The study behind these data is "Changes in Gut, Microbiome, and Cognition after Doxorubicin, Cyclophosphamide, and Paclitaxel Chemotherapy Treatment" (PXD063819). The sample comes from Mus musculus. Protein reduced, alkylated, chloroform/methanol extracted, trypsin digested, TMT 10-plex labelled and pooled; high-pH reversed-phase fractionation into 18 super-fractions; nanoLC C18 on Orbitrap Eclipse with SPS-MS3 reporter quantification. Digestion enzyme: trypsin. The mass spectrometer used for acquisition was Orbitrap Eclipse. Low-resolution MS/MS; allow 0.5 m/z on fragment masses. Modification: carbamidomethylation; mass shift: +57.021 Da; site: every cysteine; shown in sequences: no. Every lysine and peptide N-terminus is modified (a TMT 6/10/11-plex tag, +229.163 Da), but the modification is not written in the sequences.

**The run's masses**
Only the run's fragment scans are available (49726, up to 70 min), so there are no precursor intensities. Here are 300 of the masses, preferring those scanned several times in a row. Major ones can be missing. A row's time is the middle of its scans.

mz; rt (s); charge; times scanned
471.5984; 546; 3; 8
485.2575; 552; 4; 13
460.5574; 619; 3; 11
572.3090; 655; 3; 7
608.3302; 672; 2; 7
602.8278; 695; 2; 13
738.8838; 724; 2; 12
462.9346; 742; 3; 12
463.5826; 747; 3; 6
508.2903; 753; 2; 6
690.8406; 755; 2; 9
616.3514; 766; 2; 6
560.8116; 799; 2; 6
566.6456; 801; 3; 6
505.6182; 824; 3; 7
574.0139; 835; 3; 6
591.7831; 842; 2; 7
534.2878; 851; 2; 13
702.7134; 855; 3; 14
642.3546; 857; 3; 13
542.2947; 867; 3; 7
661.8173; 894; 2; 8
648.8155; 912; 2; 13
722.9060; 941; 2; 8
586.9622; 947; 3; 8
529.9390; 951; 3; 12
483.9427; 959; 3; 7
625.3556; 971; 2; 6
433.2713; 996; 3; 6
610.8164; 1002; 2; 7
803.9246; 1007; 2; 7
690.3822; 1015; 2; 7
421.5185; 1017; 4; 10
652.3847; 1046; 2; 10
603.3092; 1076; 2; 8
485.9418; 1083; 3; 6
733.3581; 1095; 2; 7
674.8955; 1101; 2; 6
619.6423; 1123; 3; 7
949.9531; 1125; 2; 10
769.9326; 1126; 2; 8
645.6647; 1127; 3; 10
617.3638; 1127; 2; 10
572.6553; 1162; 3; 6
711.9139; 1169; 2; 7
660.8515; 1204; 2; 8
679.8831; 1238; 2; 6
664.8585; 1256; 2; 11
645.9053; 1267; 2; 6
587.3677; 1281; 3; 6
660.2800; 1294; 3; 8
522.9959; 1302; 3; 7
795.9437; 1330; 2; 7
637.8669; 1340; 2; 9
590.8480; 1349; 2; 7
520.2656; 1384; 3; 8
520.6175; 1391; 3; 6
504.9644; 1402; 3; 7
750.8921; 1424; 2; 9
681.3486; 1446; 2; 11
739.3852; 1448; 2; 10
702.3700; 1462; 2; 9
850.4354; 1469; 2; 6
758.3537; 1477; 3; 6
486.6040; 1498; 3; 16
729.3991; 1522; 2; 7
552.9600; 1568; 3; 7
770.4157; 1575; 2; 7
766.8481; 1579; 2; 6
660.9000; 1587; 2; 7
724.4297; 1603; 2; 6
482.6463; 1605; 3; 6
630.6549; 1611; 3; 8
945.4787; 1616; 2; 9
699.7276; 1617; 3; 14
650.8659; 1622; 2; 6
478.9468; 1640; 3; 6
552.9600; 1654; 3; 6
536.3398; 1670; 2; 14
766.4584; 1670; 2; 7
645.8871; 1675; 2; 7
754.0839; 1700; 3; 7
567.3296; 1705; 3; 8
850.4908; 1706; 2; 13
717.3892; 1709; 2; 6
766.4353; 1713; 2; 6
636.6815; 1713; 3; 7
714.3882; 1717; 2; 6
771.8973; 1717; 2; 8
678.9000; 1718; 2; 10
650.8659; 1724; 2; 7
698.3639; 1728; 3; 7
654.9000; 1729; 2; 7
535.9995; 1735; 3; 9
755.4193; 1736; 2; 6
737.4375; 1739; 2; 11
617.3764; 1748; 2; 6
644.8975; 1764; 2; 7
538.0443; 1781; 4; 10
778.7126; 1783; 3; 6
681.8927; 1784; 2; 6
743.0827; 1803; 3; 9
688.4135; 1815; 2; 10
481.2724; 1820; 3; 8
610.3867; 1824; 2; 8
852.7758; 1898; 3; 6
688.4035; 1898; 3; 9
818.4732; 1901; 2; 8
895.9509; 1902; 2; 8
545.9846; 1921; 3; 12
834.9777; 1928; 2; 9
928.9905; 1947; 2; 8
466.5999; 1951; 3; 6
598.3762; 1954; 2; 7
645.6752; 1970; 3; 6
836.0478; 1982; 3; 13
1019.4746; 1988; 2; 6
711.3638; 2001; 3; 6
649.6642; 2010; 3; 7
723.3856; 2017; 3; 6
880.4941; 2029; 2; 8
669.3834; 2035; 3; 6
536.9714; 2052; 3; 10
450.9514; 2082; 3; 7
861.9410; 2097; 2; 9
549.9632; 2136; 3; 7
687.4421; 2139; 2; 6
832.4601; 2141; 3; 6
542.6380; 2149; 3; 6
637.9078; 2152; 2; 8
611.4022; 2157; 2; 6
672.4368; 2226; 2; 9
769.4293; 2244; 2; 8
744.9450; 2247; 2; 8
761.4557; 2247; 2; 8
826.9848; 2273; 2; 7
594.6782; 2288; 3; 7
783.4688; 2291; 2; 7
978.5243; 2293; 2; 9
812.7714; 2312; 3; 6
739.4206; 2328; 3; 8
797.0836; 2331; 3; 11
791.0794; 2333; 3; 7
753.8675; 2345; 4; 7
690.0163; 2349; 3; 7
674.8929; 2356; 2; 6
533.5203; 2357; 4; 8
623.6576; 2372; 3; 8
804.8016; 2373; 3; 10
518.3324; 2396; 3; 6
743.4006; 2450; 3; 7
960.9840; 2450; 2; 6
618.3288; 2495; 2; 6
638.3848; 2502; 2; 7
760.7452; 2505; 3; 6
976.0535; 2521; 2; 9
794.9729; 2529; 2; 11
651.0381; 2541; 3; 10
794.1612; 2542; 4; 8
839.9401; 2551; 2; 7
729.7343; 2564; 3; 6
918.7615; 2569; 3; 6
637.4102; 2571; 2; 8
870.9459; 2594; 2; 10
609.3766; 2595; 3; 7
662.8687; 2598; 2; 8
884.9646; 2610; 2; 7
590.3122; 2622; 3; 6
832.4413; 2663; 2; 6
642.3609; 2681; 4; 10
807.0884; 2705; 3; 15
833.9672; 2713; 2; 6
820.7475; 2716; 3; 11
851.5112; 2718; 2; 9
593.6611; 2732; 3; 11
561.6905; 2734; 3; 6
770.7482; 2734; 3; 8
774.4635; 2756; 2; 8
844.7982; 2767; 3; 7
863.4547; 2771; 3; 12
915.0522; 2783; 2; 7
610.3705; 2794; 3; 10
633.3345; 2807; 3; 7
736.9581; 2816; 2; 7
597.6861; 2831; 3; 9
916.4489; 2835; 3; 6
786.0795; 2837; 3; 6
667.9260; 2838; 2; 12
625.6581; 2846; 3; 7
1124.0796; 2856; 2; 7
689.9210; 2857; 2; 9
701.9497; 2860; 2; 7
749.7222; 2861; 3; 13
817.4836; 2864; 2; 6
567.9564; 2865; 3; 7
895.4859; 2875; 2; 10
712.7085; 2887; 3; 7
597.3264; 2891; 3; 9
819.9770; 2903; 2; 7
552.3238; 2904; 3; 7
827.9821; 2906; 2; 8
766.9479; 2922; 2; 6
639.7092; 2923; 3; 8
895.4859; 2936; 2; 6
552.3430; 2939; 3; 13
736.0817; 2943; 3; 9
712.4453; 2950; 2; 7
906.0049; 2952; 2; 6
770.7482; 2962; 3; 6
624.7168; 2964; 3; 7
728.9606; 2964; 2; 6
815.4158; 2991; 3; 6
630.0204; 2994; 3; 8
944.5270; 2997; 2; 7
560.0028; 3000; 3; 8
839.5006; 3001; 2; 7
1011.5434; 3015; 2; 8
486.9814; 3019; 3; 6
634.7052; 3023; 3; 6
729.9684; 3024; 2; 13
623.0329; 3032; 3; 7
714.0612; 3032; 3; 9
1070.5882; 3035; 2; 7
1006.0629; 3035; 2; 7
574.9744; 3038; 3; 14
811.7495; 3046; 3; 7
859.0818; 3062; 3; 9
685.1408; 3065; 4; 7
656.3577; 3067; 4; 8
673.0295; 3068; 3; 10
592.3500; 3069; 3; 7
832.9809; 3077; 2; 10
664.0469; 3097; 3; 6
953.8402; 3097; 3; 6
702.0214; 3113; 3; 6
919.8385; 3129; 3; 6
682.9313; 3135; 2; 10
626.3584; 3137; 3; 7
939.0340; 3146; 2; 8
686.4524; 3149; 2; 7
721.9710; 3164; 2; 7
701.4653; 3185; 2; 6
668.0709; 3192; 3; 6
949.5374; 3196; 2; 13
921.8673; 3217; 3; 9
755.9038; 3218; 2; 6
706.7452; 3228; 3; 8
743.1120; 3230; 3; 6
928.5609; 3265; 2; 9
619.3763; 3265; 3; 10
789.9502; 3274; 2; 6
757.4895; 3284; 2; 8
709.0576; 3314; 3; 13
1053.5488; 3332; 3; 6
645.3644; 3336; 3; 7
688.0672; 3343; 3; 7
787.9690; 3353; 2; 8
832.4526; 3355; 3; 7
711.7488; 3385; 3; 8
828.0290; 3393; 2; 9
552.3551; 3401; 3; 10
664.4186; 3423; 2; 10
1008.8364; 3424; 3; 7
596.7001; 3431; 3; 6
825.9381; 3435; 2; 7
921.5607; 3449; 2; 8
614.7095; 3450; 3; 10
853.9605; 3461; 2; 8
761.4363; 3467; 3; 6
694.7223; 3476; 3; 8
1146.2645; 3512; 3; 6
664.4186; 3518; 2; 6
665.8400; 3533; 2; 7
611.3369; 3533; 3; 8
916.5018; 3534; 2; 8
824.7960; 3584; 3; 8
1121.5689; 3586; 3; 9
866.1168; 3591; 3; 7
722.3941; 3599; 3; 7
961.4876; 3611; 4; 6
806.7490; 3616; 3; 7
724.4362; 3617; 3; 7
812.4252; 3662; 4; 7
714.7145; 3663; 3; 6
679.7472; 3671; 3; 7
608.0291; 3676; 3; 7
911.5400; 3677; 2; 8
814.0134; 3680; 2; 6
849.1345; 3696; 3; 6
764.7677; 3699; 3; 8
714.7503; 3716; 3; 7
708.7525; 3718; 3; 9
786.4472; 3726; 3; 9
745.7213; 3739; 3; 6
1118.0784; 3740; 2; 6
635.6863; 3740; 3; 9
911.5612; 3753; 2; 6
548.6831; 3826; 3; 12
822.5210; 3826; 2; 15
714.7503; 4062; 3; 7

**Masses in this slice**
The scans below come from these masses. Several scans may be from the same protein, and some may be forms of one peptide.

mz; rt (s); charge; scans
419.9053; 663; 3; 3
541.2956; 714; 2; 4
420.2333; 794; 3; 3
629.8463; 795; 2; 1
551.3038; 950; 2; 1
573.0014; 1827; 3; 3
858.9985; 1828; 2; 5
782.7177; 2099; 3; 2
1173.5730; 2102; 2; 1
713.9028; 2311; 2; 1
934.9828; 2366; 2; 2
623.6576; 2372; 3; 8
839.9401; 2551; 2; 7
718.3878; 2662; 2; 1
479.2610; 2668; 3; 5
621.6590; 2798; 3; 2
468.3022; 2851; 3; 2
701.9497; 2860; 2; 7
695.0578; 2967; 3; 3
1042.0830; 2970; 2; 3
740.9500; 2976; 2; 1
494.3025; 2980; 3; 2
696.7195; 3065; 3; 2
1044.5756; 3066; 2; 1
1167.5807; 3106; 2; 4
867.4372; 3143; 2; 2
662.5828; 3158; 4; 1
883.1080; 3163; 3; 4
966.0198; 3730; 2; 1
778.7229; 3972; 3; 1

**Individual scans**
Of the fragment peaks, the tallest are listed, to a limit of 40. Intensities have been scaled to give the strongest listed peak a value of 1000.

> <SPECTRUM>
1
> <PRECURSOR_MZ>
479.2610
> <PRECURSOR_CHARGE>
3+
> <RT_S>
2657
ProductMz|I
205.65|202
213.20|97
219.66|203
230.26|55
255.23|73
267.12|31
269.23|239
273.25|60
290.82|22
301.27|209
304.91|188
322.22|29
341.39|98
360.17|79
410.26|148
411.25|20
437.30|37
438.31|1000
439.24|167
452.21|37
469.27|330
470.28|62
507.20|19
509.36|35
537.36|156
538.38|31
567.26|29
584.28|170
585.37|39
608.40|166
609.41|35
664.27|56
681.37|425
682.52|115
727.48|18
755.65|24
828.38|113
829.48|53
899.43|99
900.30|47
Interpretation: AHVAFPDFFR (0.99)
Protein: Sucrase-isomaltase, intestinal (Sis, F8VQM5)
Fragment matches:
- 219.66: b2^2
- 269.23: b3^2
- 273.25: a1
- 301.27: b1
- 304.91: b4^2
- 322.22: y2
- 341.39: y5^2
- 410.26: a2
- 438.31: b2
- 439.24: b2 13C
- 452.21: y3-NH3
- 469.27: y3
- 470.28: y3 13C
- 509.36: a3
- 537.36: b3
- 538.38: b3 13C
- 567.26: y4-NH3
- 584.28: y4
- 585.37: y4 13C
- 608.40: b4
- 609.41: b4 13C
- 681.37: y5
- 682.52: y5 13C
- 828.38: y6
- 829.48: y6 13C
- 899.43: y7
- 900.30: y7 13C

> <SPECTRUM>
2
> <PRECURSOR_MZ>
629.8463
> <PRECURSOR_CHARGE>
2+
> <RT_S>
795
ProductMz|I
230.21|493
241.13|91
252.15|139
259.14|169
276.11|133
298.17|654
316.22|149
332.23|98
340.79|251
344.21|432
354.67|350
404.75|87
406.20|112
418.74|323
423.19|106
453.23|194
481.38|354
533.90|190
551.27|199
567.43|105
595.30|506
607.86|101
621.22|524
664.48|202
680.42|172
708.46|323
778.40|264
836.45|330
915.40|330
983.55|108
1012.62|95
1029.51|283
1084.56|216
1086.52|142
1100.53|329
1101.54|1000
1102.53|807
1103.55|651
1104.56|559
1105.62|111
Interpretation: NHNIQFTR (0.99)
Protein: Sucrase-isomaltase, intestinal (Sis, F8VQM5)
Fragment matches:
- 259.14: y2-NH3
- 276.11: y2
- 316.22: a1
- 344.21: b1
- 354.67: b4^2
- 406.20: y3-NH3
- 418.74: b5^2
- 423.19: y3
- 453.23: a2
- 481.38: b2
- 551.27: y4
- 567.43: a3
- 595.30: b3
- 621.22: p-H2O^2
- 664.48: y5
- 680.42: a4
- 708.46: b4
- 778.40: y6
- 836.45: b5
- 915.40: y7
- 983.55: b6
- 1084.56: b7

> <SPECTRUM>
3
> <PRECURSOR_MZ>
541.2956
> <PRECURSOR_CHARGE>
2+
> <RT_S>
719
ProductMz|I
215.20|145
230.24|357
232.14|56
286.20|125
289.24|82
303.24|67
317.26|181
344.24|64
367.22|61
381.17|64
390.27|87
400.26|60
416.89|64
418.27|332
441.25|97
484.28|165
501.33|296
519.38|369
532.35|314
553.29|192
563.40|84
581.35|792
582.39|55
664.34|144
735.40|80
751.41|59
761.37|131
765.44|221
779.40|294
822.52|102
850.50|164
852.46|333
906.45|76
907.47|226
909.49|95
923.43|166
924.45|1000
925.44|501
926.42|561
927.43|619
Interpretation: STYPTAGR (0.99)
Protein: Sucrase-isomaltase, intestinal (Sis, F8VQM5)
Fragment matches:
- 215.20: y2-NH3
- 232.14: y2
- 286.20: y3-NH3
- 289.24: a1
- 303.24: y3
- 317.26: b1
- 390.27: a2
- 400.26: b2-H2O
- 418.27: b2
- 484.28: y5-NH3
- 501.33: y5
- 532.35: p-H2O^2
- 553.29: a3
- 563.40: b3-H2O
- 581.35: b3
- 582.39: b3 13C
- 664.34: y6
- 751.41: a5
- 761.37: b5-H2O
- 765.44: y7
- 779.40: b5
- 822.52: a6
- 850.50: b6
- 907.47: b7

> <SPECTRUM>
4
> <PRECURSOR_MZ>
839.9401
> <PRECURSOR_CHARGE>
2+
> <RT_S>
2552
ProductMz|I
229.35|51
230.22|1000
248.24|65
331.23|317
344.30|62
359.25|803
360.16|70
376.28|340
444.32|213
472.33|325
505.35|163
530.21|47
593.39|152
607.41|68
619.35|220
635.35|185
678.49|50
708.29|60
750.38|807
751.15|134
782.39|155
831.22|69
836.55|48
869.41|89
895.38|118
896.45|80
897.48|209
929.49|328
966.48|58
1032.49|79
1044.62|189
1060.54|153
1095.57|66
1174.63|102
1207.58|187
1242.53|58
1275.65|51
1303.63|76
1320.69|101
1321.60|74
Interpretation: EIYDFYNEK (0.99)
Protein: Sucrase-isomaltase, intestinal (Sis, F8VQM5)
Fragment matches:
- 331.23: a1
- 359.25: b1
- 360.16: b1 13C
- 376.28: y1
- 444.32: a2
- 472.33: b2
- 505.35: y2
- 607.41: a3
- 619.35: y3
- 635.35: b3
- 750.38: b4
- 782.39: y4
- 869.41: a5
- 897.48: b5
- 929.49: y5
- 1032.49: a6
- 1044.62: y6
- 1060.54: b6
- 1174.63: b7
- 1207.58: y7
- 1275.65: a8
- 1320.69: y8
- 1321.60: y8 13C

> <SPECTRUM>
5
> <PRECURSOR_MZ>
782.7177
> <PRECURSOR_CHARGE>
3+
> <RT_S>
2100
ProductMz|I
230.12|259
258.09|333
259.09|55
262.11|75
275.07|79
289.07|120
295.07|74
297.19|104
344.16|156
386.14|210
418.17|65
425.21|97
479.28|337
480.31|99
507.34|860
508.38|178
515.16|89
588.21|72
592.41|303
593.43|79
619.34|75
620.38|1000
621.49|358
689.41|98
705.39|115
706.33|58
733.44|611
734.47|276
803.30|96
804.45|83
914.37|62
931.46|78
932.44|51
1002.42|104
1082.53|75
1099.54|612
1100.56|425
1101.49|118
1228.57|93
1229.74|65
Interpretation: GGYILPCQEPAQNTYYSR (0.99)
Protein: Sucrase-isomaltase, intestinal (Sis, F8VQM5)
Fragment matches:
- 262.11: y2
- 344.16: b2
- 425.21: y3
- 479.28: a3
- 507.34: b3
- 508.38: b3 13C
- 588.21: y4
- 592.41: a4
- 620.38: b4
- 621.49: b4 13C
- 689.41: y5
- 705.39: a5
- 733.44: b5
- 734.47: b5 13C
- 803.30: y6
- 914.37: y7-NH3
- 931.46: y7
- 932.44: y7 13C
- 1002.42: y8
- 1082.53: y9-NH3
- 1099.54: y9
- 1100.56: y9 13C
- 1228.57: y10
- 1229.74: y10 13C

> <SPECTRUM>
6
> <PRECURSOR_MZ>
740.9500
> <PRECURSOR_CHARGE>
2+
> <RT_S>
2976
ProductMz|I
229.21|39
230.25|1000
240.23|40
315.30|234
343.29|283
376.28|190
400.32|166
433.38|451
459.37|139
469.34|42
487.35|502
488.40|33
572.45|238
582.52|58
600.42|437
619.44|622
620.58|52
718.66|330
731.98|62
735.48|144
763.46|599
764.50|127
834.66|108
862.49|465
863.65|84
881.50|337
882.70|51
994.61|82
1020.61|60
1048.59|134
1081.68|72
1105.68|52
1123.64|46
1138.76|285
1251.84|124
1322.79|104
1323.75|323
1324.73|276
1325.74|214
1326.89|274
Interpretation: LGSIYVWGK (0.99)
Protein: Sucrase-isomaltase, intestinal (Sis, F8VQM5)
Fragment matches:
- 315.30: a1
- 343.29: b1
- 376.28: y1
- 400.32: b2
- 433.38: y2
- 459.37: a3
- 469.34: b3-H2O
- 487.35: b3
- 488.40: b3 13C
- 572.45: a4
- 582.52: b4-H2O
- 600.42: b4
- 619.44: y3
- 620.58: y3 13C
- 718.66: y4
- 731.98: p-H2O^2
- 735.48: a5
- 763.46: b5
- 764.50: b5 13C
- 834.66: a6
- 862.49: b6
- 863.65: b6 13C
- 881.50: y5
- 882.70: y5 13C
- 994.61: y6
- 1020.61: a7
- 1048.59: b7
- 1081.68: y7
- 1105.68: b8
- 1138.76: y8

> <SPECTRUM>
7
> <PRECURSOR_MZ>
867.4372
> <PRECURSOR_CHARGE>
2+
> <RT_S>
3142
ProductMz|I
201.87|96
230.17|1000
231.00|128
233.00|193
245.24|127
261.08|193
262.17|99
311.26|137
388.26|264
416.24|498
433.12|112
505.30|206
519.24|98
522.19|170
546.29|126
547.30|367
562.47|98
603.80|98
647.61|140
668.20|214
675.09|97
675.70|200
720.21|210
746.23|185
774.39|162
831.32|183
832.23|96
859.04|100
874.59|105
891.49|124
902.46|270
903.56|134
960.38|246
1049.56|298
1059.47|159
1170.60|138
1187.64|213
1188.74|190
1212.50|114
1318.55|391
Interpretation: WMQVGAFYPYSR (0.99)
Protein: Sucrase-isomaltase, intestinal (Sis, F8VQM5)
Fragment matches:
- 388.26: a1
- 416.24: b1
- 505.30: y4-NH3
- 519.24: a2
- 522.19: y4
- 547.30: b2
- 668.20: y5-NH3
- 675.09: b3
- 774.39: b4
- 831.32: b5
- 902.46: b6
- 960.38: y8
- 1049.56: b7
- 1059.47: y9
- 1170.60: y10-NH3
- 1187.64: y10
- 1188.74: y10 13C
- 1212.50: b8
- 1318.55: y11

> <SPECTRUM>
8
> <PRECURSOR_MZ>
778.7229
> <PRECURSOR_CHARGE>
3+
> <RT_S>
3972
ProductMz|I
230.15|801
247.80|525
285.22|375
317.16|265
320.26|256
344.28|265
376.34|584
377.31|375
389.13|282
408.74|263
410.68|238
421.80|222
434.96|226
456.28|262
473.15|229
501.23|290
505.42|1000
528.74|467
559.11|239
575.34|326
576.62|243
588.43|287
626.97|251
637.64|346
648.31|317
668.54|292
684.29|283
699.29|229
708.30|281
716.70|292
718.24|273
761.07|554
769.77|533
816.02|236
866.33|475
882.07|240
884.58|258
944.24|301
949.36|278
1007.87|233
Interpretation: GTLFWDDGESIDTYEK (0.99)
Protein: Sucrase-isomaltase, intestinal (Sis, F8VQM5)
Fragment matches:
- 376.34: y1
- 501.23: b3
- 505.42: y2
- 626.97: y9-H2O^2
- 648.31: b4
- 668.54: y3
- 769.77: y4
- 884.58: y5
- 949.36: b6

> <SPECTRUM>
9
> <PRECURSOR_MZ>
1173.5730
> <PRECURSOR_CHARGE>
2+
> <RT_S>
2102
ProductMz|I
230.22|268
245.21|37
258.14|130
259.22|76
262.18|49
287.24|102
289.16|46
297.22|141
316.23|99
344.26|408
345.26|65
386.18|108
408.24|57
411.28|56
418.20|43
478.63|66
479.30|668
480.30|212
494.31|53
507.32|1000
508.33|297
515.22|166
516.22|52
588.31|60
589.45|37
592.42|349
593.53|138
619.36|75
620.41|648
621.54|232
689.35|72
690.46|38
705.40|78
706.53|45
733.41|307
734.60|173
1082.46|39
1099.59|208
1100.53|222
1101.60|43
Same neutral mass as scan 5, in a different charge state and at about the same time. Recurring here: that scan's b2, b3, b4, b5, y2, y4, y5 and y9.
Interpretation: GGYILPCQEPAQNTYYSR (0.99)
Protein: Sucrase-isomaltase, intestinal (Sis, F8VQM5)
Fragment matches:
- 245.21: y2-NH3
- 262.18: y2
- 287.24: b1
- 316.23: a2
- 344.26: b2
- 408.24: y3-NH3
- 479.30: a3
- 507.32: b3
- 508.33: b3 13C
- 588.31: y4
- 592.42: a4
- 620.41: b4
- 621.54: b4 13C
- 689.35: y5
- 690.46: y5 13C
- 705.40: a5
- 733.41: b5
- 734.60: b5 13C
- 1082.46: y9-NH3
- 1099.59: y9
- 1100.53: b8-H2O

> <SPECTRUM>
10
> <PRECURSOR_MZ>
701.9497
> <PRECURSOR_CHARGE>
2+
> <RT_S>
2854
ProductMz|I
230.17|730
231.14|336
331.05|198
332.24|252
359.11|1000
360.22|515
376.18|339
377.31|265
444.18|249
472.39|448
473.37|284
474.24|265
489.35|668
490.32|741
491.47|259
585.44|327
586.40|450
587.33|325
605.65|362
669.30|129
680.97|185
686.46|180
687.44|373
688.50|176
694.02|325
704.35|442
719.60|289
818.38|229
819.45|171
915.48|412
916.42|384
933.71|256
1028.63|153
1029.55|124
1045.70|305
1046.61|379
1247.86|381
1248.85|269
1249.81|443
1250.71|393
Interpretation: EILTIDLK (0.99)
Protein: Sucrase-isomaltase, intestinal (Sis, F8VQM5)
Fragment matches:
- 331.05: a1
- 359.11: b1
- 376.18: y1
- 444.18: a2
- 472.39: b2
- 489.35: y2
- 585.44: b3
- 686.46: b4
- 818.38: y5

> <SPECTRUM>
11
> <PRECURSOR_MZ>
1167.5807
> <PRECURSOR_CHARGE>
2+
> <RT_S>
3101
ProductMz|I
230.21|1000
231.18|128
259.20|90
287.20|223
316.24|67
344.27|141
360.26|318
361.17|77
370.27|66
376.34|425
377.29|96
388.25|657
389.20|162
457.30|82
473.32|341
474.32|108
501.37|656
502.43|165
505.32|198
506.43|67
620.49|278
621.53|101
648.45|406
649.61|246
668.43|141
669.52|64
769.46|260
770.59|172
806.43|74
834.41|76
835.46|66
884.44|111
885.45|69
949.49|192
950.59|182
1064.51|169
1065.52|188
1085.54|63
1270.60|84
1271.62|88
The same neutral mass as scan 8, at another charge, but 15 min earlier. Shared peaks include scan 8's b3, b4, b6, y1, y2, y3, y4 and y5.
Interpretation: GTLFWDDGESIDTYEK (0.99)
Protein: Sucrase-isomaltase, intestinal (Sis, F8VQM5)
Fragment matches:
- 259.20: a1
- 287.20: b1
- 360.26: a2
- 370.27: b2-H2O
- 376.34: y1
- 377.29: y1 13C
- 388.25: b2
- 389.20: b2 13C
- 473.32: a3
- 501.37: b3
- 502.43: b3 13C
- 505.32: y2
- 506.43: y2 13C
- 620.49: a4
- 648.45: b4
- 668.43: y3
- 669.52: y3 13C
- 769.46: y4
- 806.43: a5
- 834.41: b5
- 884.44: y5
- 885.45: y5 13C
- 949.49: b6
- 1064.51: b7
- 1270.60: y9

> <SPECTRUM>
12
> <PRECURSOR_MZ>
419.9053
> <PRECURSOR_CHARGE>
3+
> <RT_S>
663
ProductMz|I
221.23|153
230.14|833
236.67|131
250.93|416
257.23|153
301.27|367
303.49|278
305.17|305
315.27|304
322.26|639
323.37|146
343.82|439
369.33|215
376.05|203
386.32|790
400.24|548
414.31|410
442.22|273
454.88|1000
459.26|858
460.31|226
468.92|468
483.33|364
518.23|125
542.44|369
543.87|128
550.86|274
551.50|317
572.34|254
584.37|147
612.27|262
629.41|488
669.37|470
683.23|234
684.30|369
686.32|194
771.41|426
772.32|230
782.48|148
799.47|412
Interpretation: RNEGLHFR (0.99)
Protein: Sucrase-isomaltase, intestinal (Sis, F8VQM5)
Fragment matches:
- 230.14: y3^2
- 250.93: b2^2
- 315.27: y5^2 or b3^2
- 322.26: y2
- 343.82: b4^2
- 386.32: b1
- 400.24: b5^2
- 414.31: p-H2O^3
- 442.22: y3-NH3
- 459.26: y3
- 460.31: y3 13C
- 468.92: b6^2
- 483.33: b2-NH3
- 542.44: b7^2
- 572.34: y4
- 629.41: y5 or b3
- 686.32: b4
- 782.48: b5-NH3
- 799.47: b5

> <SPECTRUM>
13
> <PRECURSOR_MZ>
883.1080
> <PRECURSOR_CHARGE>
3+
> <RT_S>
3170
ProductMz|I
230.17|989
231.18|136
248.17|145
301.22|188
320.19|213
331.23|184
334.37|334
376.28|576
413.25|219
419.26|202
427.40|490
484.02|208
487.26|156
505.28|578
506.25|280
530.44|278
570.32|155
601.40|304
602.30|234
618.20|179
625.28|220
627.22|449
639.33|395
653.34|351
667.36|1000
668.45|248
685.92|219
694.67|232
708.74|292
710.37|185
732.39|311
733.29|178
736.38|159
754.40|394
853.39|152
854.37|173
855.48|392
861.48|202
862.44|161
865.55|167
Interpretation: WGGHWLGDNYANWENLEK (0.99)
Protein: Sucrase-isomaltase, intestinal (Sis, F8VQM5)
Fragment matches:
- 334.37: b4^2
- 376.28: y1
- 427.40: b5^2
- 484.02: b6^2
- 505.28: y2
- 530.44: b3
- 601.40: y3-NH3
- 627.22: b9^2
- 667.36: b4
- 668.45: b4 13C
- 732.39: y4
- 733.29: y4 13C
- 853.39: b5
- 861.48: y5

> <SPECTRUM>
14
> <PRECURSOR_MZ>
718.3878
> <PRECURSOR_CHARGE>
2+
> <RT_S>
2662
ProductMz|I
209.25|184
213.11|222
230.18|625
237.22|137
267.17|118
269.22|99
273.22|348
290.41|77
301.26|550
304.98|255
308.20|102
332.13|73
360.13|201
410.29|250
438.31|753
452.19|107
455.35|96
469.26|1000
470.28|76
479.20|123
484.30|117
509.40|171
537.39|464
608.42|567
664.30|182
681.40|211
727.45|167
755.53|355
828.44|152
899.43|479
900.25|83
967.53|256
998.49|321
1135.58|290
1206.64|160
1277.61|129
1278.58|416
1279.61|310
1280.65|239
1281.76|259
Same neutral mass as scan 1, at another charge and at about the same time. The peaks in common include that scan's b1, b2, b3, b4, y3, y5, y6 and y7.
Interpretation: AHVAFPDFFR (0.99)
Protein: Sucrase-isomaltase, intestinal (Sis, F8VQM5)
Fragment matches:
- 273.22: a1
- 301.26: b1
- 332.13: y5-H2O^2
- 410.29: a2
- 438.31: b2
- 452.19: y3-NH3
- 469.26: y3
- 470.28: y3 13C
- 484.30: b7^2
- 509.40: a3
- 537.39: b3
- 608.42: b4
- 664.30: y5-NH3
- 681.40: y5
- 727.45: a5
- 755.53: b5
- 828.44: y6
- 899.43: y7
- 900.25: y7 13C
- 967.53: b7
- 998.49: y8
- 1135.58: y9

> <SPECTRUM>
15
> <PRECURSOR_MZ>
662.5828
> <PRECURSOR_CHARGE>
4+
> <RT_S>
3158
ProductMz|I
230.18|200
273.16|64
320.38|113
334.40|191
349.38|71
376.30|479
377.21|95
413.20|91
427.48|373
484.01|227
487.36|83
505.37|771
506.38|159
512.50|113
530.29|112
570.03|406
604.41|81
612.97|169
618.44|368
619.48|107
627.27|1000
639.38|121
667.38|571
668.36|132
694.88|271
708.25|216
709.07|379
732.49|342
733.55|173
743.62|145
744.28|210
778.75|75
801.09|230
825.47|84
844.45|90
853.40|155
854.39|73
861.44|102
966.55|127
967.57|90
The same neutral mass as scan 13, in a different charge state and at about the same time. Recurring here: that scan's b5, b5^2, b6^2, b9^2, y1, y2, y4 and y5.
Interpretation: WGGHWLGDNYANWENLEK (0.99)
Protein: Sucrase-isomaltase, intestinal (Sis, F8VQM5)
Fragment matches:
- 334.40: b4^2
- 376.30: y1
- 377.21: y1 13C
- 427.48: b5^2
- 484.01: b6^2
- 487.36: y2-H2O
- 505.37: y2
- 506.38: y2 13C
- 512.50: b7^2
- 530.29: b3
- 570.03: b8^2
- 618.44: y3
- 619.48: y3 13C
- 627.27: b9^2
- 639.38: a4
- 667.38: b4
- 668.36: b4 13C
- 708.25: b10^2
- 732.49: y4
- 733.55: y4 13C
- 744.28: b11^2
- 801.09: b12^2
- 825.47: a5
- 844.45: y5-NH3
- 853.40: b5
- 854.39: b5 13C
- 861.44: y5
- 966.55: b6
- 967.57: b6 13C

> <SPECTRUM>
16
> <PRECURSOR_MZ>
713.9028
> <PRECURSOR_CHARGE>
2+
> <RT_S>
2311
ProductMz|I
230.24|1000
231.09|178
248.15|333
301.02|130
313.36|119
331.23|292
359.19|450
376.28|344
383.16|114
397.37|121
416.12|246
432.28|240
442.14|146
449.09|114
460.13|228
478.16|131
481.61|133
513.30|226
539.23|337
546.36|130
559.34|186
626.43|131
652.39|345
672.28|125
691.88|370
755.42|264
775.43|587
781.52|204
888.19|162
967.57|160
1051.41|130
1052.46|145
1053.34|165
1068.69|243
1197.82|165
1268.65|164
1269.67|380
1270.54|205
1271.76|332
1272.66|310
Interpretation: ETWEIYK (0.99)
Protein: Sucrase-isomaltase, intestinal (Sis, F8VQM5)
Fragment matches:
- 331.23: a1
- 359.19: b1
- 376.28: y1
- 432.28: a2
- 442.14: b2-H2O
- 460.13: b2
- 539.23: y2
- 652.39: y3
- 775.43: b4
- 781.52: y4
- 967.57: y5
- 1051.41: b6
- 1068.69: y6

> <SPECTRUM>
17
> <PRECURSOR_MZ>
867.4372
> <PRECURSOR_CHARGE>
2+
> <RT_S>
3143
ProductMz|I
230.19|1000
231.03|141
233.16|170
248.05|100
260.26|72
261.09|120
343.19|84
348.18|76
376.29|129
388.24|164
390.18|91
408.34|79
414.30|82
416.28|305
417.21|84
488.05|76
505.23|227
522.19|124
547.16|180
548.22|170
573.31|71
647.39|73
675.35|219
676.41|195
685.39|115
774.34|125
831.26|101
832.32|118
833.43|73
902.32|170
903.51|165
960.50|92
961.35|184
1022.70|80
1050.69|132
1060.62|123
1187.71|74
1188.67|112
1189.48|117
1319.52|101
The same precursor as scan 7 and at about the same time. Shared peaks include that scan's b2, b3, b4, b5, b6, y4, y8 and y10.
Interpretation: WMQVGAFYPYSR (0.99)
Protein: Sucrase-isomaltase, intestinal (Sis, F8VQM5)
Fragment matches:
- 388.24: a1
- 416.28: b1
- 417.21: b1 13C
- 505.23: y4-NH3
- 522.19: y4
- 547.16: b2
- 647.39: a3
- 675.35: b3
- 685.39: y5
- 774.34: b4
- 831.26: b5
- 832.32: y6
- 833.43: y6 13C
- 902.32: b6
- 960.50: y8
- 1187.71: y10

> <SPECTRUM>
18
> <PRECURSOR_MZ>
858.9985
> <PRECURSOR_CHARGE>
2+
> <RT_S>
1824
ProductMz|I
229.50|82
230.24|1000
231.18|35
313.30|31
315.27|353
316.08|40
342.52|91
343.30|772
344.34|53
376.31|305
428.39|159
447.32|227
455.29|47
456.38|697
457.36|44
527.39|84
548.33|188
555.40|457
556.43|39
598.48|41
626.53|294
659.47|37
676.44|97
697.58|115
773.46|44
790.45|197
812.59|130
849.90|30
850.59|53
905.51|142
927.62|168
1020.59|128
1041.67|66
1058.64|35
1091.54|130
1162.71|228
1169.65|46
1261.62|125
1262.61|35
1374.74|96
Interpretation: LIVAADDNQTAK (0.99)
Protein: Sucrase-isomaltase, intestinal (Sis, F8VQM5)
Fragment matches:
- 315.27: a1
- 343.30: b1
- 376.31: y1
- 428.39: a2
- 447.32: y2
- 456.38: b2
- 457.36: b2 13C
- 527.39: a3
- 548.33: y3
- 555.40: b3
- 556.43: b3 13C
- 598.48: a4
- 626.53: b4
- 659.47: y4-NH3
- 676.44: y4
- 697.58: b5
- 773.46: y5-NH3
- 790.45: y5
- 812.59: b6
- 849.90: p-H2O^2
- 905.51: y6
- 927.62: b7
- 1020.59: y7
- 1041.67: b8
- 1091.54: y8
- 1162.71: y9
- 1169.65: b9
- 1261.62: y10
- 1262.61: y10 13C
- 1374.74: y11

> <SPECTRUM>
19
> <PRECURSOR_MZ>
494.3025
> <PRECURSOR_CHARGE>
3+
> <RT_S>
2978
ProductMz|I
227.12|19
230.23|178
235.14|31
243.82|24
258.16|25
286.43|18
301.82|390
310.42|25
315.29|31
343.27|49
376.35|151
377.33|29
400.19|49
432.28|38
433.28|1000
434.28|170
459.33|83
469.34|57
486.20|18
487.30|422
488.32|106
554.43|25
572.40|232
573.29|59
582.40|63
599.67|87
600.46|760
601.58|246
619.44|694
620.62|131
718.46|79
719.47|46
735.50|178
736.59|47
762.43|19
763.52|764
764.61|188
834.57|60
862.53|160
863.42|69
Same neutral mass as scan 6, in a different charge state and at about the same time. Recurring here: scan 6's b3, b4, b5, b6, y1, y2, y3 and y4.
Interpretation: LGSIYVWGK (0.99)
Protein: Sucrase-isomaltase, intestinal (Sis, F8VQM5)
Fragment matches:
- 310.42: y3^2
- 315.29: a1
- 343.27: b1
- 376.35: y1
- 377.33: y1 13C
- 400.19: b2
- 433.28: y2
- 434.28: y2 13C
- 459.33: a3
- 469.34: b3-H2O
- 487.30: b3
- 488.32: b3 13C
- 582.40: b4-H2O
- 600.46: b4
- 601.58: b4 13C
- 619.44: y3
- 620.62: y3 13C
- 718.46: y4
- 719.47: y4 13C
- 763.52: b5
- 764.61: b5 13C
- 862.53: b6
- 863.42: b6 13C

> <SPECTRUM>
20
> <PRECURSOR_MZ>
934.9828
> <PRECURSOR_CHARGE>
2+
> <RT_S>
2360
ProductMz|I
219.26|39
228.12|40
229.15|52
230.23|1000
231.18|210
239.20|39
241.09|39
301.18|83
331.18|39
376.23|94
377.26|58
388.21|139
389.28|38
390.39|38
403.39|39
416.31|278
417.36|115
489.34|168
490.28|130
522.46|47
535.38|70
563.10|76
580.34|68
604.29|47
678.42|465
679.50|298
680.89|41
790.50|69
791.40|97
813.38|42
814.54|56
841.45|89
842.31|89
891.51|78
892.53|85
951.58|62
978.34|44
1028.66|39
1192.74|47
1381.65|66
Interpretation: WFDYHTGEDIK (0.99)
Protein: Sucrase-isomaltase, intestinal (Sis, F8VQM5)
Fragment matches:
- 376.23: y1
- 388.21: a1
- 416.31: b1
- 489.34: y2
- 535.38: a2
- 604.29: y3
- 678.42: b3
- 790.50: y5
- 813.38: a4
- 841.45: b4
- 891.51: y6
- 978.34: b5
- 1028.66: y7

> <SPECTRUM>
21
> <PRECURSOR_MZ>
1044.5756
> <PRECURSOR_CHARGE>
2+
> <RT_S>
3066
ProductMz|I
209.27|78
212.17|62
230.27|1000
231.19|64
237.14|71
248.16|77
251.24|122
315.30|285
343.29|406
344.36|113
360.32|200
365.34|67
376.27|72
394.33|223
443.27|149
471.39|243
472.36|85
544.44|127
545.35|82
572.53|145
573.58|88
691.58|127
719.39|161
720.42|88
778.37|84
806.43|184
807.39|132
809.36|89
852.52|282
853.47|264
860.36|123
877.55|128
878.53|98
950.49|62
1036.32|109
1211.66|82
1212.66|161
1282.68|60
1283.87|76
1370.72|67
Interpretation: LQTFSAPFDTINLHVR (0.90)
Protein: Sucrase-isomaltase, intestinal (Sis, F8VQM5)
Fragment matches:
- 315.30: a1
- 343.29: b1
- 394.33: y3-NH3
- 443.27: a2
- 471.39: b2
- 472.36: b2 13C
- 544.44: a3
- 572.53: b3
- 691.58: a4
- 719.39: b4
- 720.42: b4 13C
- 806.43: b5
- 809.36: y14^2
- 852.52: y7
- 860.36: b6-NH3
- 877.55: b6
- 950.49: y8-NH3
- 1211.66: y10
- 1282.68: y11

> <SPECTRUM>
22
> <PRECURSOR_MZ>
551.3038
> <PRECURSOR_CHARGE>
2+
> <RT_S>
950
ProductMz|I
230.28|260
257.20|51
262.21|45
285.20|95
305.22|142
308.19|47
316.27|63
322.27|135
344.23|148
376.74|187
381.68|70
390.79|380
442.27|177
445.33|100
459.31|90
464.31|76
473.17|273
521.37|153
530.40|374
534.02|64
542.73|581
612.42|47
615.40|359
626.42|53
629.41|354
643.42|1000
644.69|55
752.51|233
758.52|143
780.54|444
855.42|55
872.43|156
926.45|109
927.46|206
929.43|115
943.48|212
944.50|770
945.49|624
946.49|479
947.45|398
Relative to scan 12, the neutral mass is about 156.10 Da lighter. The peaks in common include scan 12's y2 and y3. Shifted by that mass, divided by the ion's charge: scan 12's b4 to 530.40 (b3 here), b5 to 643.42 (b4 here), b6^2 to 390.79 (b5^2 here), b7^2 to 464.31 (b6^2 here).
Interpretation: NEGLHFR (0.99)
Protein: Sucrase-isomaltase, intestinal (Sis, F8VQM5)
Fragment matches:
- 305.22: y2-NH3
- 316.27: a1
- 322.27: y2
- 344.23: b1
- 390.79: b5^2
- 442.27: y3-NH3
- 445.33: a2
- 459.31: y3
- 464.31: b6^2
- 473.17: b2
- 530.40: b3
- 542.73: p-H2O^2
- 612.42: y5-NH3
- 626.42: b4-NH3
- 629.41: y5
- 643.42: b4
- 752.51: a5
- 758.52: y6
- 780.54: b5
- 927.46: b6

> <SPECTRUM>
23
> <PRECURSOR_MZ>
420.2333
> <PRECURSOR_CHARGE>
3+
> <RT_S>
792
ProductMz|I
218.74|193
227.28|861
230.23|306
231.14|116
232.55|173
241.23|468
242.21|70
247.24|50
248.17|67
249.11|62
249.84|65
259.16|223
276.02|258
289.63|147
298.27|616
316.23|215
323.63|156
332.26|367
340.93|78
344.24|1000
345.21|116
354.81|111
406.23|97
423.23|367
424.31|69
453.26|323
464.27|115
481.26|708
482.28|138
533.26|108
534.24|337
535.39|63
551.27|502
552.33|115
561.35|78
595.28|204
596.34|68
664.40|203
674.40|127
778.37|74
Same neutral mass as scan 2, at another charge and at about the same time. Shared peaks include scan 2's b1, b2, b3, b4^2, y3, y4, y5 and y6.
Interpretation: NHNIQFTR (0.99)
Protein: Sucrase-isomaltase, intestinal (Sis, F8VQM5)
Fragment matches:
- 241.23: b2^2
- 259.16: y2-NH3
- 276.02: y2 or y4^2
- 298.27: b3^2
- 316.23: a1
- 323.63: y5-H2O^2
- 344.24: b1
- 354.81: b4^2
- 406.23: y3-NH3
- 423.23: y3
- 424.31: y3 13C
- 453.26: a2
- 464.27: b2-NH3
- 481.26: b2
- 482.28: b2 13C
- 533.26: y4-H2O
- 551.27: y4
- 552.33: y4 13C
- 595.28: b3
- 596.34: b3 13C
- 664.40: y5
- 778.37: y6

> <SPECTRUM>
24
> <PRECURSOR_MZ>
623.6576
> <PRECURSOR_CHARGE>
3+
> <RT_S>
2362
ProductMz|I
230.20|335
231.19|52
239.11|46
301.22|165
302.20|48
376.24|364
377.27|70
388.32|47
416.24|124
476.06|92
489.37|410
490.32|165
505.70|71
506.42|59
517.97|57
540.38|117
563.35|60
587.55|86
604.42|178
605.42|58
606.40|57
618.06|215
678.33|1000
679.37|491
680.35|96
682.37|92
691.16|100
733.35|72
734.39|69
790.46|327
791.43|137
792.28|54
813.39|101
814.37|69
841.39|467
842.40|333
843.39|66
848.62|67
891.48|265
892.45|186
Same neutral mass as scan 20, at another charge and at about the same time. Recurring here: scan 20's b1, b3, b4, y1, y2, y3, y5 and y6.
Interpretation: WFDYHTGEDIK (0.99)
Protein: Sucrase-isomaltase, intestinal (Sis, F8VQM5)
Fragment matches:
- 376.24: y1
- 377.27: y1 13C
- 388.32: a1
- 416.24: b1
- 489.37: y2
- 490.32: y2 13C
- 540.38: b6^2
- 563.35: b2
- 604.42: y3
- 605.42: y3 13C
- 678.33: b3
- 679.37: b3 13C
- 691.16: b9^2
- 733.35: y4
- 790.46: y5
- 791.43: y5 13C
- 813.39: a4
- 841.39: b4
- 891.48: y6
- 892.45: y6 13C

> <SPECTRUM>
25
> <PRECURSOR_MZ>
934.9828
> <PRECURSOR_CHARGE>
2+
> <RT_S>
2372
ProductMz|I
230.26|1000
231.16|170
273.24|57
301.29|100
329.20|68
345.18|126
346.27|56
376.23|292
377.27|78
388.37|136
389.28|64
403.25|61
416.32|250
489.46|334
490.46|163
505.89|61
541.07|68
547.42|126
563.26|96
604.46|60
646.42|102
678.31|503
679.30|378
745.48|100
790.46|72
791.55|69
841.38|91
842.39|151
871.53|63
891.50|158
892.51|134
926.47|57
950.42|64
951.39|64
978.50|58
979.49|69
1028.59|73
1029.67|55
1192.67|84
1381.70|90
Same precursor as scan 20 and at about the same time. Recurring here: that scan's b4, b5, y1, y2, y3, y5, y6 and y7.
Interpretation: WFDYHTGEDIK (0.99)
Protein: Sucrase-isomaltase, intestinal (Sis, F8VQM5)
Fragment matches:
- 376.23: y1
- 377.27: y1 13C
- 388.37: a1
- 416.32: b1
- 489.46: y2
- 505.89: y7-H2O^2
- 563.26: b2
- 604.46: y3
- 678.31: b3
- 790.46: y5
- 841.38: b4
- 891.50: y6
- 950.42: a5
- 978.50: b5
- 1028.59: y7
- 1029.67: y7 13C

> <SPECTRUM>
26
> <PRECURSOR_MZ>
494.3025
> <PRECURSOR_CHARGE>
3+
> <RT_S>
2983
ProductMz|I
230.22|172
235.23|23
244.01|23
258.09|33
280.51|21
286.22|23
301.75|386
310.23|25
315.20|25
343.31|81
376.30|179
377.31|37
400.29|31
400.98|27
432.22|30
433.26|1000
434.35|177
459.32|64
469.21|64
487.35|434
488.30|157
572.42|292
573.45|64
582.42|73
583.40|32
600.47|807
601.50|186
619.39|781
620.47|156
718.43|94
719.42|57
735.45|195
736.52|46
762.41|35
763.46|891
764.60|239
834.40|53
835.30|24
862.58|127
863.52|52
Same precursor as scan 19 and at about the same time. Recurring here: scan 19's b4, b5, b6, y1, y2, y3, y3^2 and y4.
Interpretation: LGSIYVWGK (0.99)
Protein: Sucrase-isomaltase, intestinal (Sis, F8VQM5)
Fragment matches:
- 310.23: y3^2
- 315.20: a1
- 343.31: b1
- 376.30: y1
- 377.31: y1 13C
- 400.29: b2
- 433.26: y2
- 434.35: y2 13C
- 459.32: a3
- 487.35: b3
- 488.30: b3 13C
- 572.42: a4
- 582.42: b4-H2O
- 583.40: b4-H2O 13C
- 600.47: b4
- 601.50: b4 13C
- 619.39: y3
- 620.47: y3 13C
- 718.43: y4
- 719.42: y4 13C
- 735.45: a5
- 763.46: b5
- 764.60: b5 13C
- 862.58: b6
- 863.52: b6 13C

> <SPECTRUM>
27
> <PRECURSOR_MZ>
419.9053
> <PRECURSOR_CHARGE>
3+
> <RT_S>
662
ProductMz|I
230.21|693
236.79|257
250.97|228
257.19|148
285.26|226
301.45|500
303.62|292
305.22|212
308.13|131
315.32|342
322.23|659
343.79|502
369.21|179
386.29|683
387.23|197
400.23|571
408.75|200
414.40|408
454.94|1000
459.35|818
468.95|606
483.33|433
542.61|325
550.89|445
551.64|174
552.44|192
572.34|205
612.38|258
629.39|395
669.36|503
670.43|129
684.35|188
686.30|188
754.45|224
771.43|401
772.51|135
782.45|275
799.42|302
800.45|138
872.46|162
Same precursor as scan 12 and at about the same time. The peaks in common include that scan's b5, b5^2, b6^2, b7^2, y2, y3, y3^2 and y4.
Interpretation: RNEGLHFR (0.99)
Protein: Sucrase-isomaltase, intestinal (Sis, F8VQM5)
Fragment matches:
- 230.21: y3^2
- 250.97: b2^2
- 305.22: y2-NH3
- 315.32: y5^2 or b3^2
- 322.23: y2
- 343.79: b4^2
- 386.29: b1
- 387.23: b1 13C
- 400.23: b5^2
- 459.35: y3
- 468.95: b6^2
- 483.33: b2-NH3
- 542.61: b7^2
- 572.34: y4
- 612.38: b3-NH3 or y5-NH3
- 629.39: y5 or b3
- 686.30: b4
- 782.45: b5-NH3
- 799.42: b5
- 800.45: b5 13C
- 872.46: y7

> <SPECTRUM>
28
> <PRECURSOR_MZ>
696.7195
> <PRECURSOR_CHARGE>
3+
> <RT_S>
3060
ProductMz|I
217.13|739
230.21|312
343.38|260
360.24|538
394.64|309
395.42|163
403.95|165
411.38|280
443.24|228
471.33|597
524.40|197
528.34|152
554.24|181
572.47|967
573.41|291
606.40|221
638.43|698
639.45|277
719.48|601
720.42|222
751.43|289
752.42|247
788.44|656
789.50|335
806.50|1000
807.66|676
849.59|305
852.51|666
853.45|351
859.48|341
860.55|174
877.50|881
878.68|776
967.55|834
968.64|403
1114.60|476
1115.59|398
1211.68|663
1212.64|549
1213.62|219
The same neutral mass as scan 21, at another charge and at about the same time. The peaks in common include that scan's b1, b2, b3, b4, b5, b6, y7 and y10.
Interpretation: LQTFSAPFDTINLHVR (0.99)
Protein: Sucrase-isomaltase, intestinal (Sis, F8VQM5)
Fragment matches:
- 343.38: b1
- 403.95: b5^2
- 411.38: y3
- 443.24: a2
- 471.33: b2
- 524.40: y4
- 572.47: b3
- 573.41: b3 13C
- 606.40: y10^2
- 638.43: y5
- 639.45: y5 13C
- 719.48: b4
- 720.42: b4 13C
- 751.43: y6
- 788.44: b5-H2O
- 789.50: b5-H2O 13C
- 806.50: b5
- 807.66: b5 13C
- 852.51: y7
- 853.45: y7 13C
- 859.48: b6-H2O
- 860.55: b6-H2O 13C
- 877.50: b6
- 967.55: y8
- 968.64: y8 13C
- 1114.60: y9
- 1115.59: y9 13C
- 1211.68: y10
- 1212.64: y10 13C

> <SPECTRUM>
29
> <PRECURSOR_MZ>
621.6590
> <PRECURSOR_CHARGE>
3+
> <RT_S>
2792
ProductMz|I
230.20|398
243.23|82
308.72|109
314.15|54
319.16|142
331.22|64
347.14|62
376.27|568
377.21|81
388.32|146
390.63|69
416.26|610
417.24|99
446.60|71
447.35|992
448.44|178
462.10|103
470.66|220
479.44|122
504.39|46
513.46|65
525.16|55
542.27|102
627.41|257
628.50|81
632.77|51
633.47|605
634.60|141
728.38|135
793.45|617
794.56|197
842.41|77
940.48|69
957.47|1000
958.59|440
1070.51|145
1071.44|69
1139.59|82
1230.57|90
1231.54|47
Interpretation: WPNTNDICWAK (0.99)
Protein: Sucrase-isomaltase, intestinal (Sis, F8VQM5)
Fragment matches:
- 314.15: b3^2
- 376.27: y1
- 377.21: y1 13C
- 388.32: a1
- 416.26: b1
- 417.24: b1 13C
- 447.35: y2
- 448.44: y2 13C
- 479.44: b6^2
- 513.46: b2
- 627.41: b3
- 628.50: b3 13C
- 633.47: y3
- 634.60: y3 13C
- 728.38: b4
- 793.45: y4
- 794.56: y4 13C
- 842.41: b5
- 940.48: b6-NH3
- 957.47: b6
- 958.59: b6 13C
- 1070.51: b7
- 1071.44: b7 13C
- 1230.57: b8
- 1231.54: b8 13C

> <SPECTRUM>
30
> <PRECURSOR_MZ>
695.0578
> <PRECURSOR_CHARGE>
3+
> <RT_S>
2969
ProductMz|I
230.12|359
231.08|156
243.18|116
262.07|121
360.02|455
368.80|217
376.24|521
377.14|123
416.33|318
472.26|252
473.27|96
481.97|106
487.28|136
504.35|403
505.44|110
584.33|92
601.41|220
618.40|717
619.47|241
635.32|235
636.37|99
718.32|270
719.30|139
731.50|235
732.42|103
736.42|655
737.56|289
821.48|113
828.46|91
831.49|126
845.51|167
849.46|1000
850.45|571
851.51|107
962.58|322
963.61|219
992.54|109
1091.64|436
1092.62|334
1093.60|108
Interpretation: NQYTLIEFNLNQK (0.99)
Protein: Sucrase-isomaltase, intestinal (Sis, F8VQM5)
Fragment matches:
- 376.24: y1
- 377.14: y1 13C
- 472.26: b2
- 473.27: b2 13C
- 481.97: b6^2
- 487.28: y2-NH3
- 504.35: y2
- 505.44: y2 13C
- 601.41: y3-NH3
- 618.40: y3
- 619.47: y3 13C
- 635.32: b3
- 636.37: b3 13C
- 718.32: b4-H2O
- 719.30: b4-H2O 13C
- 731.50: y4
- 732.42: y4 13C
- 736.42: b4
- 737.56: b4 13C
- 821.48: a5
- 828.46: y5-NH3
- 831.49: b5-H2O
- 845.51: y5
- 849.46: b5
- 850.45: b5 13C
- 962.58: b6
- 963.61: b6 13C
- 992.54: y6
- 1091.64: b7
- 1092.62: b7 13C

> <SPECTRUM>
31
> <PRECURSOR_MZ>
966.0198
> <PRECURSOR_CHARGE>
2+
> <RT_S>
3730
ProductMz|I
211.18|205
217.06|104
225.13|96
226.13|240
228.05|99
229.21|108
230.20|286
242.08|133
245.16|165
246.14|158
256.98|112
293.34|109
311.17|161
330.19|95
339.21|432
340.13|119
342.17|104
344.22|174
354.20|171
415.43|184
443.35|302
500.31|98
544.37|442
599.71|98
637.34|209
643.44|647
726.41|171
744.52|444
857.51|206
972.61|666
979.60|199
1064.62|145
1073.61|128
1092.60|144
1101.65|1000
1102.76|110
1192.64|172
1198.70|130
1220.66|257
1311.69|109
Interpretation: NVTVTLDEPIQISWS (0.99)
Protein: Sucrase-isomaltase, intestinal (Sis, F8VQM5)
Fragment matches:
- 344.22: b1
- 415.43: a2
- 443.35: b2
- 544.37: b3
- 643.44: b4
- 726.41: b5-H2O
- 744.52: b5
- 857.51: b6
- 972.61: b7
- 1073.61: a8
- 1101.65: b8
- 1102.76: b8 13C
- 1198.70: b9
- 1311.69: b10

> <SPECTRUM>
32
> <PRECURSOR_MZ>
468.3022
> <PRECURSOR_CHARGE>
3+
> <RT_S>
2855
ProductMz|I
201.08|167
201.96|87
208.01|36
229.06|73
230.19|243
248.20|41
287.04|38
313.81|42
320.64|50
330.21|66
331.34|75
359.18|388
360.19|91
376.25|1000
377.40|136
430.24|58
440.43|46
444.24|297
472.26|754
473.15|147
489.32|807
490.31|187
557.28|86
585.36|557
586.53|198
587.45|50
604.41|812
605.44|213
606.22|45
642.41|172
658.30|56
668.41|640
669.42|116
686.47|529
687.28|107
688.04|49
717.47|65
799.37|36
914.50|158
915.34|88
Same neutral mass as scan 10, at another charge and at about the same time. The peaks in common include that scan's b2, b3, b4, y1 and y2.
Interpretation: EILTIDLK (0.99)
Protein: Sucrase-isomaltase, intestinal (Sis, F8VQM5)
Fragment matches:
- 331.34: a1
- 359.18: b1 or y4^2
- 376.25: y1
- 377.40: y1 13C
- 444.24: a2
- 472.26: b2
- 473.15: b2 13C
- 489.32: y2
- 490.31: y2 13C
- 557.28: a3
- 585.36: b3
- 586.53: b3 13C
- 604.41: y3
- 605.44: y3 13C
- 668.41: b4-H2O
- 669.42: b4-H2O 13C
- 686.47: b4
- 687.28: b4 13C
- 717.47: y4
- 799.37: b5
- 914.50: b6
- 915.34: b6 13C

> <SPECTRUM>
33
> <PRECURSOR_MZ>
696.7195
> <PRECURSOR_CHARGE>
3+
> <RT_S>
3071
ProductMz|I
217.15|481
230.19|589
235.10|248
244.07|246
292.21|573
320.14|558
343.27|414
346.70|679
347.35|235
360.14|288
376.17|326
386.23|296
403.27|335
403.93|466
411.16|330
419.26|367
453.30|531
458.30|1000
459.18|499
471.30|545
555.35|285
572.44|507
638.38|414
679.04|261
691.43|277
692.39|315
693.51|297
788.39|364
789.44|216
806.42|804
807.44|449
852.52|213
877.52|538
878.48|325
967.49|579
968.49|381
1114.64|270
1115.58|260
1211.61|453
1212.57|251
The same precursor as scan 28 and at about the same time. Shared peaks include scan 28's b5, b6, y3, y5, y7, y8, y9 and y10.
Interpretation: LQTFSAPFDTINLHVR (0.99)
Protein: Sucrase-isomaltase, intestinal (Sis, F8VQM5)
Fragment matches:
- 343.27: b1
- 360.14: b4^2
- 376.17: y6^2
- 411.16: y3
- 453.30: b2-H2O
- 471.30: b2
- 555.35: b3-NH3
- 572.44: b3
- 638.38: y5
- 691.43: a4
- 806.42: b5
- 807.44: b5 13C
- 852.52: y7
- 877.52: b6
- 878.48: b6 13C
- 967.49: y8
- 968.49: y8 13C
- 1114.64: y9
- 1211.61: y10
- 1212.57: y10 13C

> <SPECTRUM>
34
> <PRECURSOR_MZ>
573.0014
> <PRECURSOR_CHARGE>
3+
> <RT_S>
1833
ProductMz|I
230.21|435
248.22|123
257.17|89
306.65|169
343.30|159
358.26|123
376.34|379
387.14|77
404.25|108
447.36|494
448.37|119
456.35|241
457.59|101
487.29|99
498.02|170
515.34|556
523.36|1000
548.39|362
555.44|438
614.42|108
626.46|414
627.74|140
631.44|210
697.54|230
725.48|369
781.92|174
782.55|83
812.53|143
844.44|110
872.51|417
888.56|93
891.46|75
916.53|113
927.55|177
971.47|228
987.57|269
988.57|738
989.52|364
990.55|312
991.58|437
Same neutral mass as scan 18, at another charge and at about the same time. The peaks in common include that scan's b3, b4, b5, b6, b7, y1, y2 and y3.
Interpretation: LIVAADDNQTAK (0.99)
Protein: Sucrase-isomaltase, intestinal (Sis, F8VQM5)
Fragment matches:
- 343.30: b1
- 358.26: y1-H2O
- 376.34: y1
- 447.36: y2
- 448.37: y2 13C
- 456.35: b2
- 548.39: y3
- 555.44: b3
- 626.46: b4
- 631.44: y10^2
- 697.54: b5
- 812.53: b6
- 927.55: b7

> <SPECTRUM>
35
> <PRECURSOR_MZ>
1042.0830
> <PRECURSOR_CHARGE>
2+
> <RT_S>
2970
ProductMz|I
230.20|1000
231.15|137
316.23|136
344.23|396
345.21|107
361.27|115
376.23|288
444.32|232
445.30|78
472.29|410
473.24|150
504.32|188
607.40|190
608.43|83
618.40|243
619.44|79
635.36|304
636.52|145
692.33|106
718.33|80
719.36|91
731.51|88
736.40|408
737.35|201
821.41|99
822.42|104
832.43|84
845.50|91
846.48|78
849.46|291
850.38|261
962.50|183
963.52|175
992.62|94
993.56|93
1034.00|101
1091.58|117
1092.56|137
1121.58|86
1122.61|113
The same neutral mass as scan 30, at another charge and at about the same time. The peaks in common include that scan's b6, b7, y1, y2, y3, y4, y5 and y6.
Interpretation: NQYTLIEFNLNQK (0.99)
Protein: Sucrase-isomaltase, intestinal (Sis, F8VQM5)
Fragment matches:
- 316.23: a1
- 344.23: b1
- 376.23: y1
- 444.32: a2
- 472.29: b2
- 473.24: b2 13C
- 504.32: y2
- 607.40: a3
- 618.40: y3
- 619.44: y3 13C
- 635.36: b3
- 636.52: b3 13C
- 718.33: b4-H2O
- 719.36: b4-NH3
- 731.51: y4
- 736.40: b4
- 737.35: b4 13C
- 821.41: a5
- 832.43: b5-NH3
- 845.50: y5
- 849.46: b5
- 962.50: b6
- 992.62: y6
- 1091.58: b7
- 1121.58: y7

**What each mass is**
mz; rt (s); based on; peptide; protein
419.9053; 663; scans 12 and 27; RNEGLHFR; Sis
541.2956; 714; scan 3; STYPTAGR; Sis
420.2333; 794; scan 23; NHNIQFTR; Sis
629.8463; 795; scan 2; NHNIQFTR; Sis
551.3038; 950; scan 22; NEGLHFR; Sis
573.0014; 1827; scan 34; LIVAADDNQTAK; Sis
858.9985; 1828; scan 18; LIVAADDNQTAK; Sis
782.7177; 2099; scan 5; GGYILPCQEPAQNTYYSR; Sis
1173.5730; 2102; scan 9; GGYILPCQEPAQNTYYSR; Sis
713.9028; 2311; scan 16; ETWEIYK; Sis
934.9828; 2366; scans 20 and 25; WFDYHTGEDIK; Sis
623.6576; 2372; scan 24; WFDYHTGEDIK; Sis
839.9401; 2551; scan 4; EIYDFYNEK; Sis
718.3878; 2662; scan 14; AHVAFPDFFR; Sis
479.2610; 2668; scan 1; AHVAFPDFFR; Sis
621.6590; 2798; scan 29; WPNTNDICWAK; Sis
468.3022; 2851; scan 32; EILTIDLK; Sis
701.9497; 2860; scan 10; EILTIDLK; Sis
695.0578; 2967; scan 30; NQYTLIEFNLNQK; Sis
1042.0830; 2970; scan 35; NQYTLIEFNLNQK; Sis
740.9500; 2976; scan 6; LGSIYVWGK; Sis
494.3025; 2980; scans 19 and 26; LGSIYVWGK; Sis
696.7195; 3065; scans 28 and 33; LQTFSAPFDTINLHVR; Sis
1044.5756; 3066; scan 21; LQTFSAPFDTINLHVR; Sis
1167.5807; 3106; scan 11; GTLFWDDGESIDTYEK; Sis
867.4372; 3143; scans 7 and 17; WMQVGAFYPYSR; Sis
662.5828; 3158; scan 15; WGGHWLGDNYANWENLEK; Sis
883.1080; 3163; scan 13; WGGHWLGDNYANWENLEK; Sis
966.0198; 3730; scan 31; NVTVTLDEPIQISWS; Sis
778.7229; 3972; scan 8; GTLFWDDGESIDTYEK; Sis

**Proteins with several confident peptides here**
- Scans 1, 2, 3, 4, 5, 6, 7, 8, 9, 10, 11, 12, 13, 14, 15, 16, 17, 18, 19, 20, 21, 22, 23, 24, 25, 26, 27, 28, 29, 30, 31, 32, 33, 34 and 35: 19 peptides of Sucrase-isomaltase, intestinal (Sis, F8VQM5). These scans cover residues 1314-1324, 1349-1358, 1368-1376, 1418-1425, 1476-1501, 1536-1555, 1611-1617, 1647-1657, 1662-1695, 1701-1741, 1760-1768 and 1796-1818 of its 1818 residues.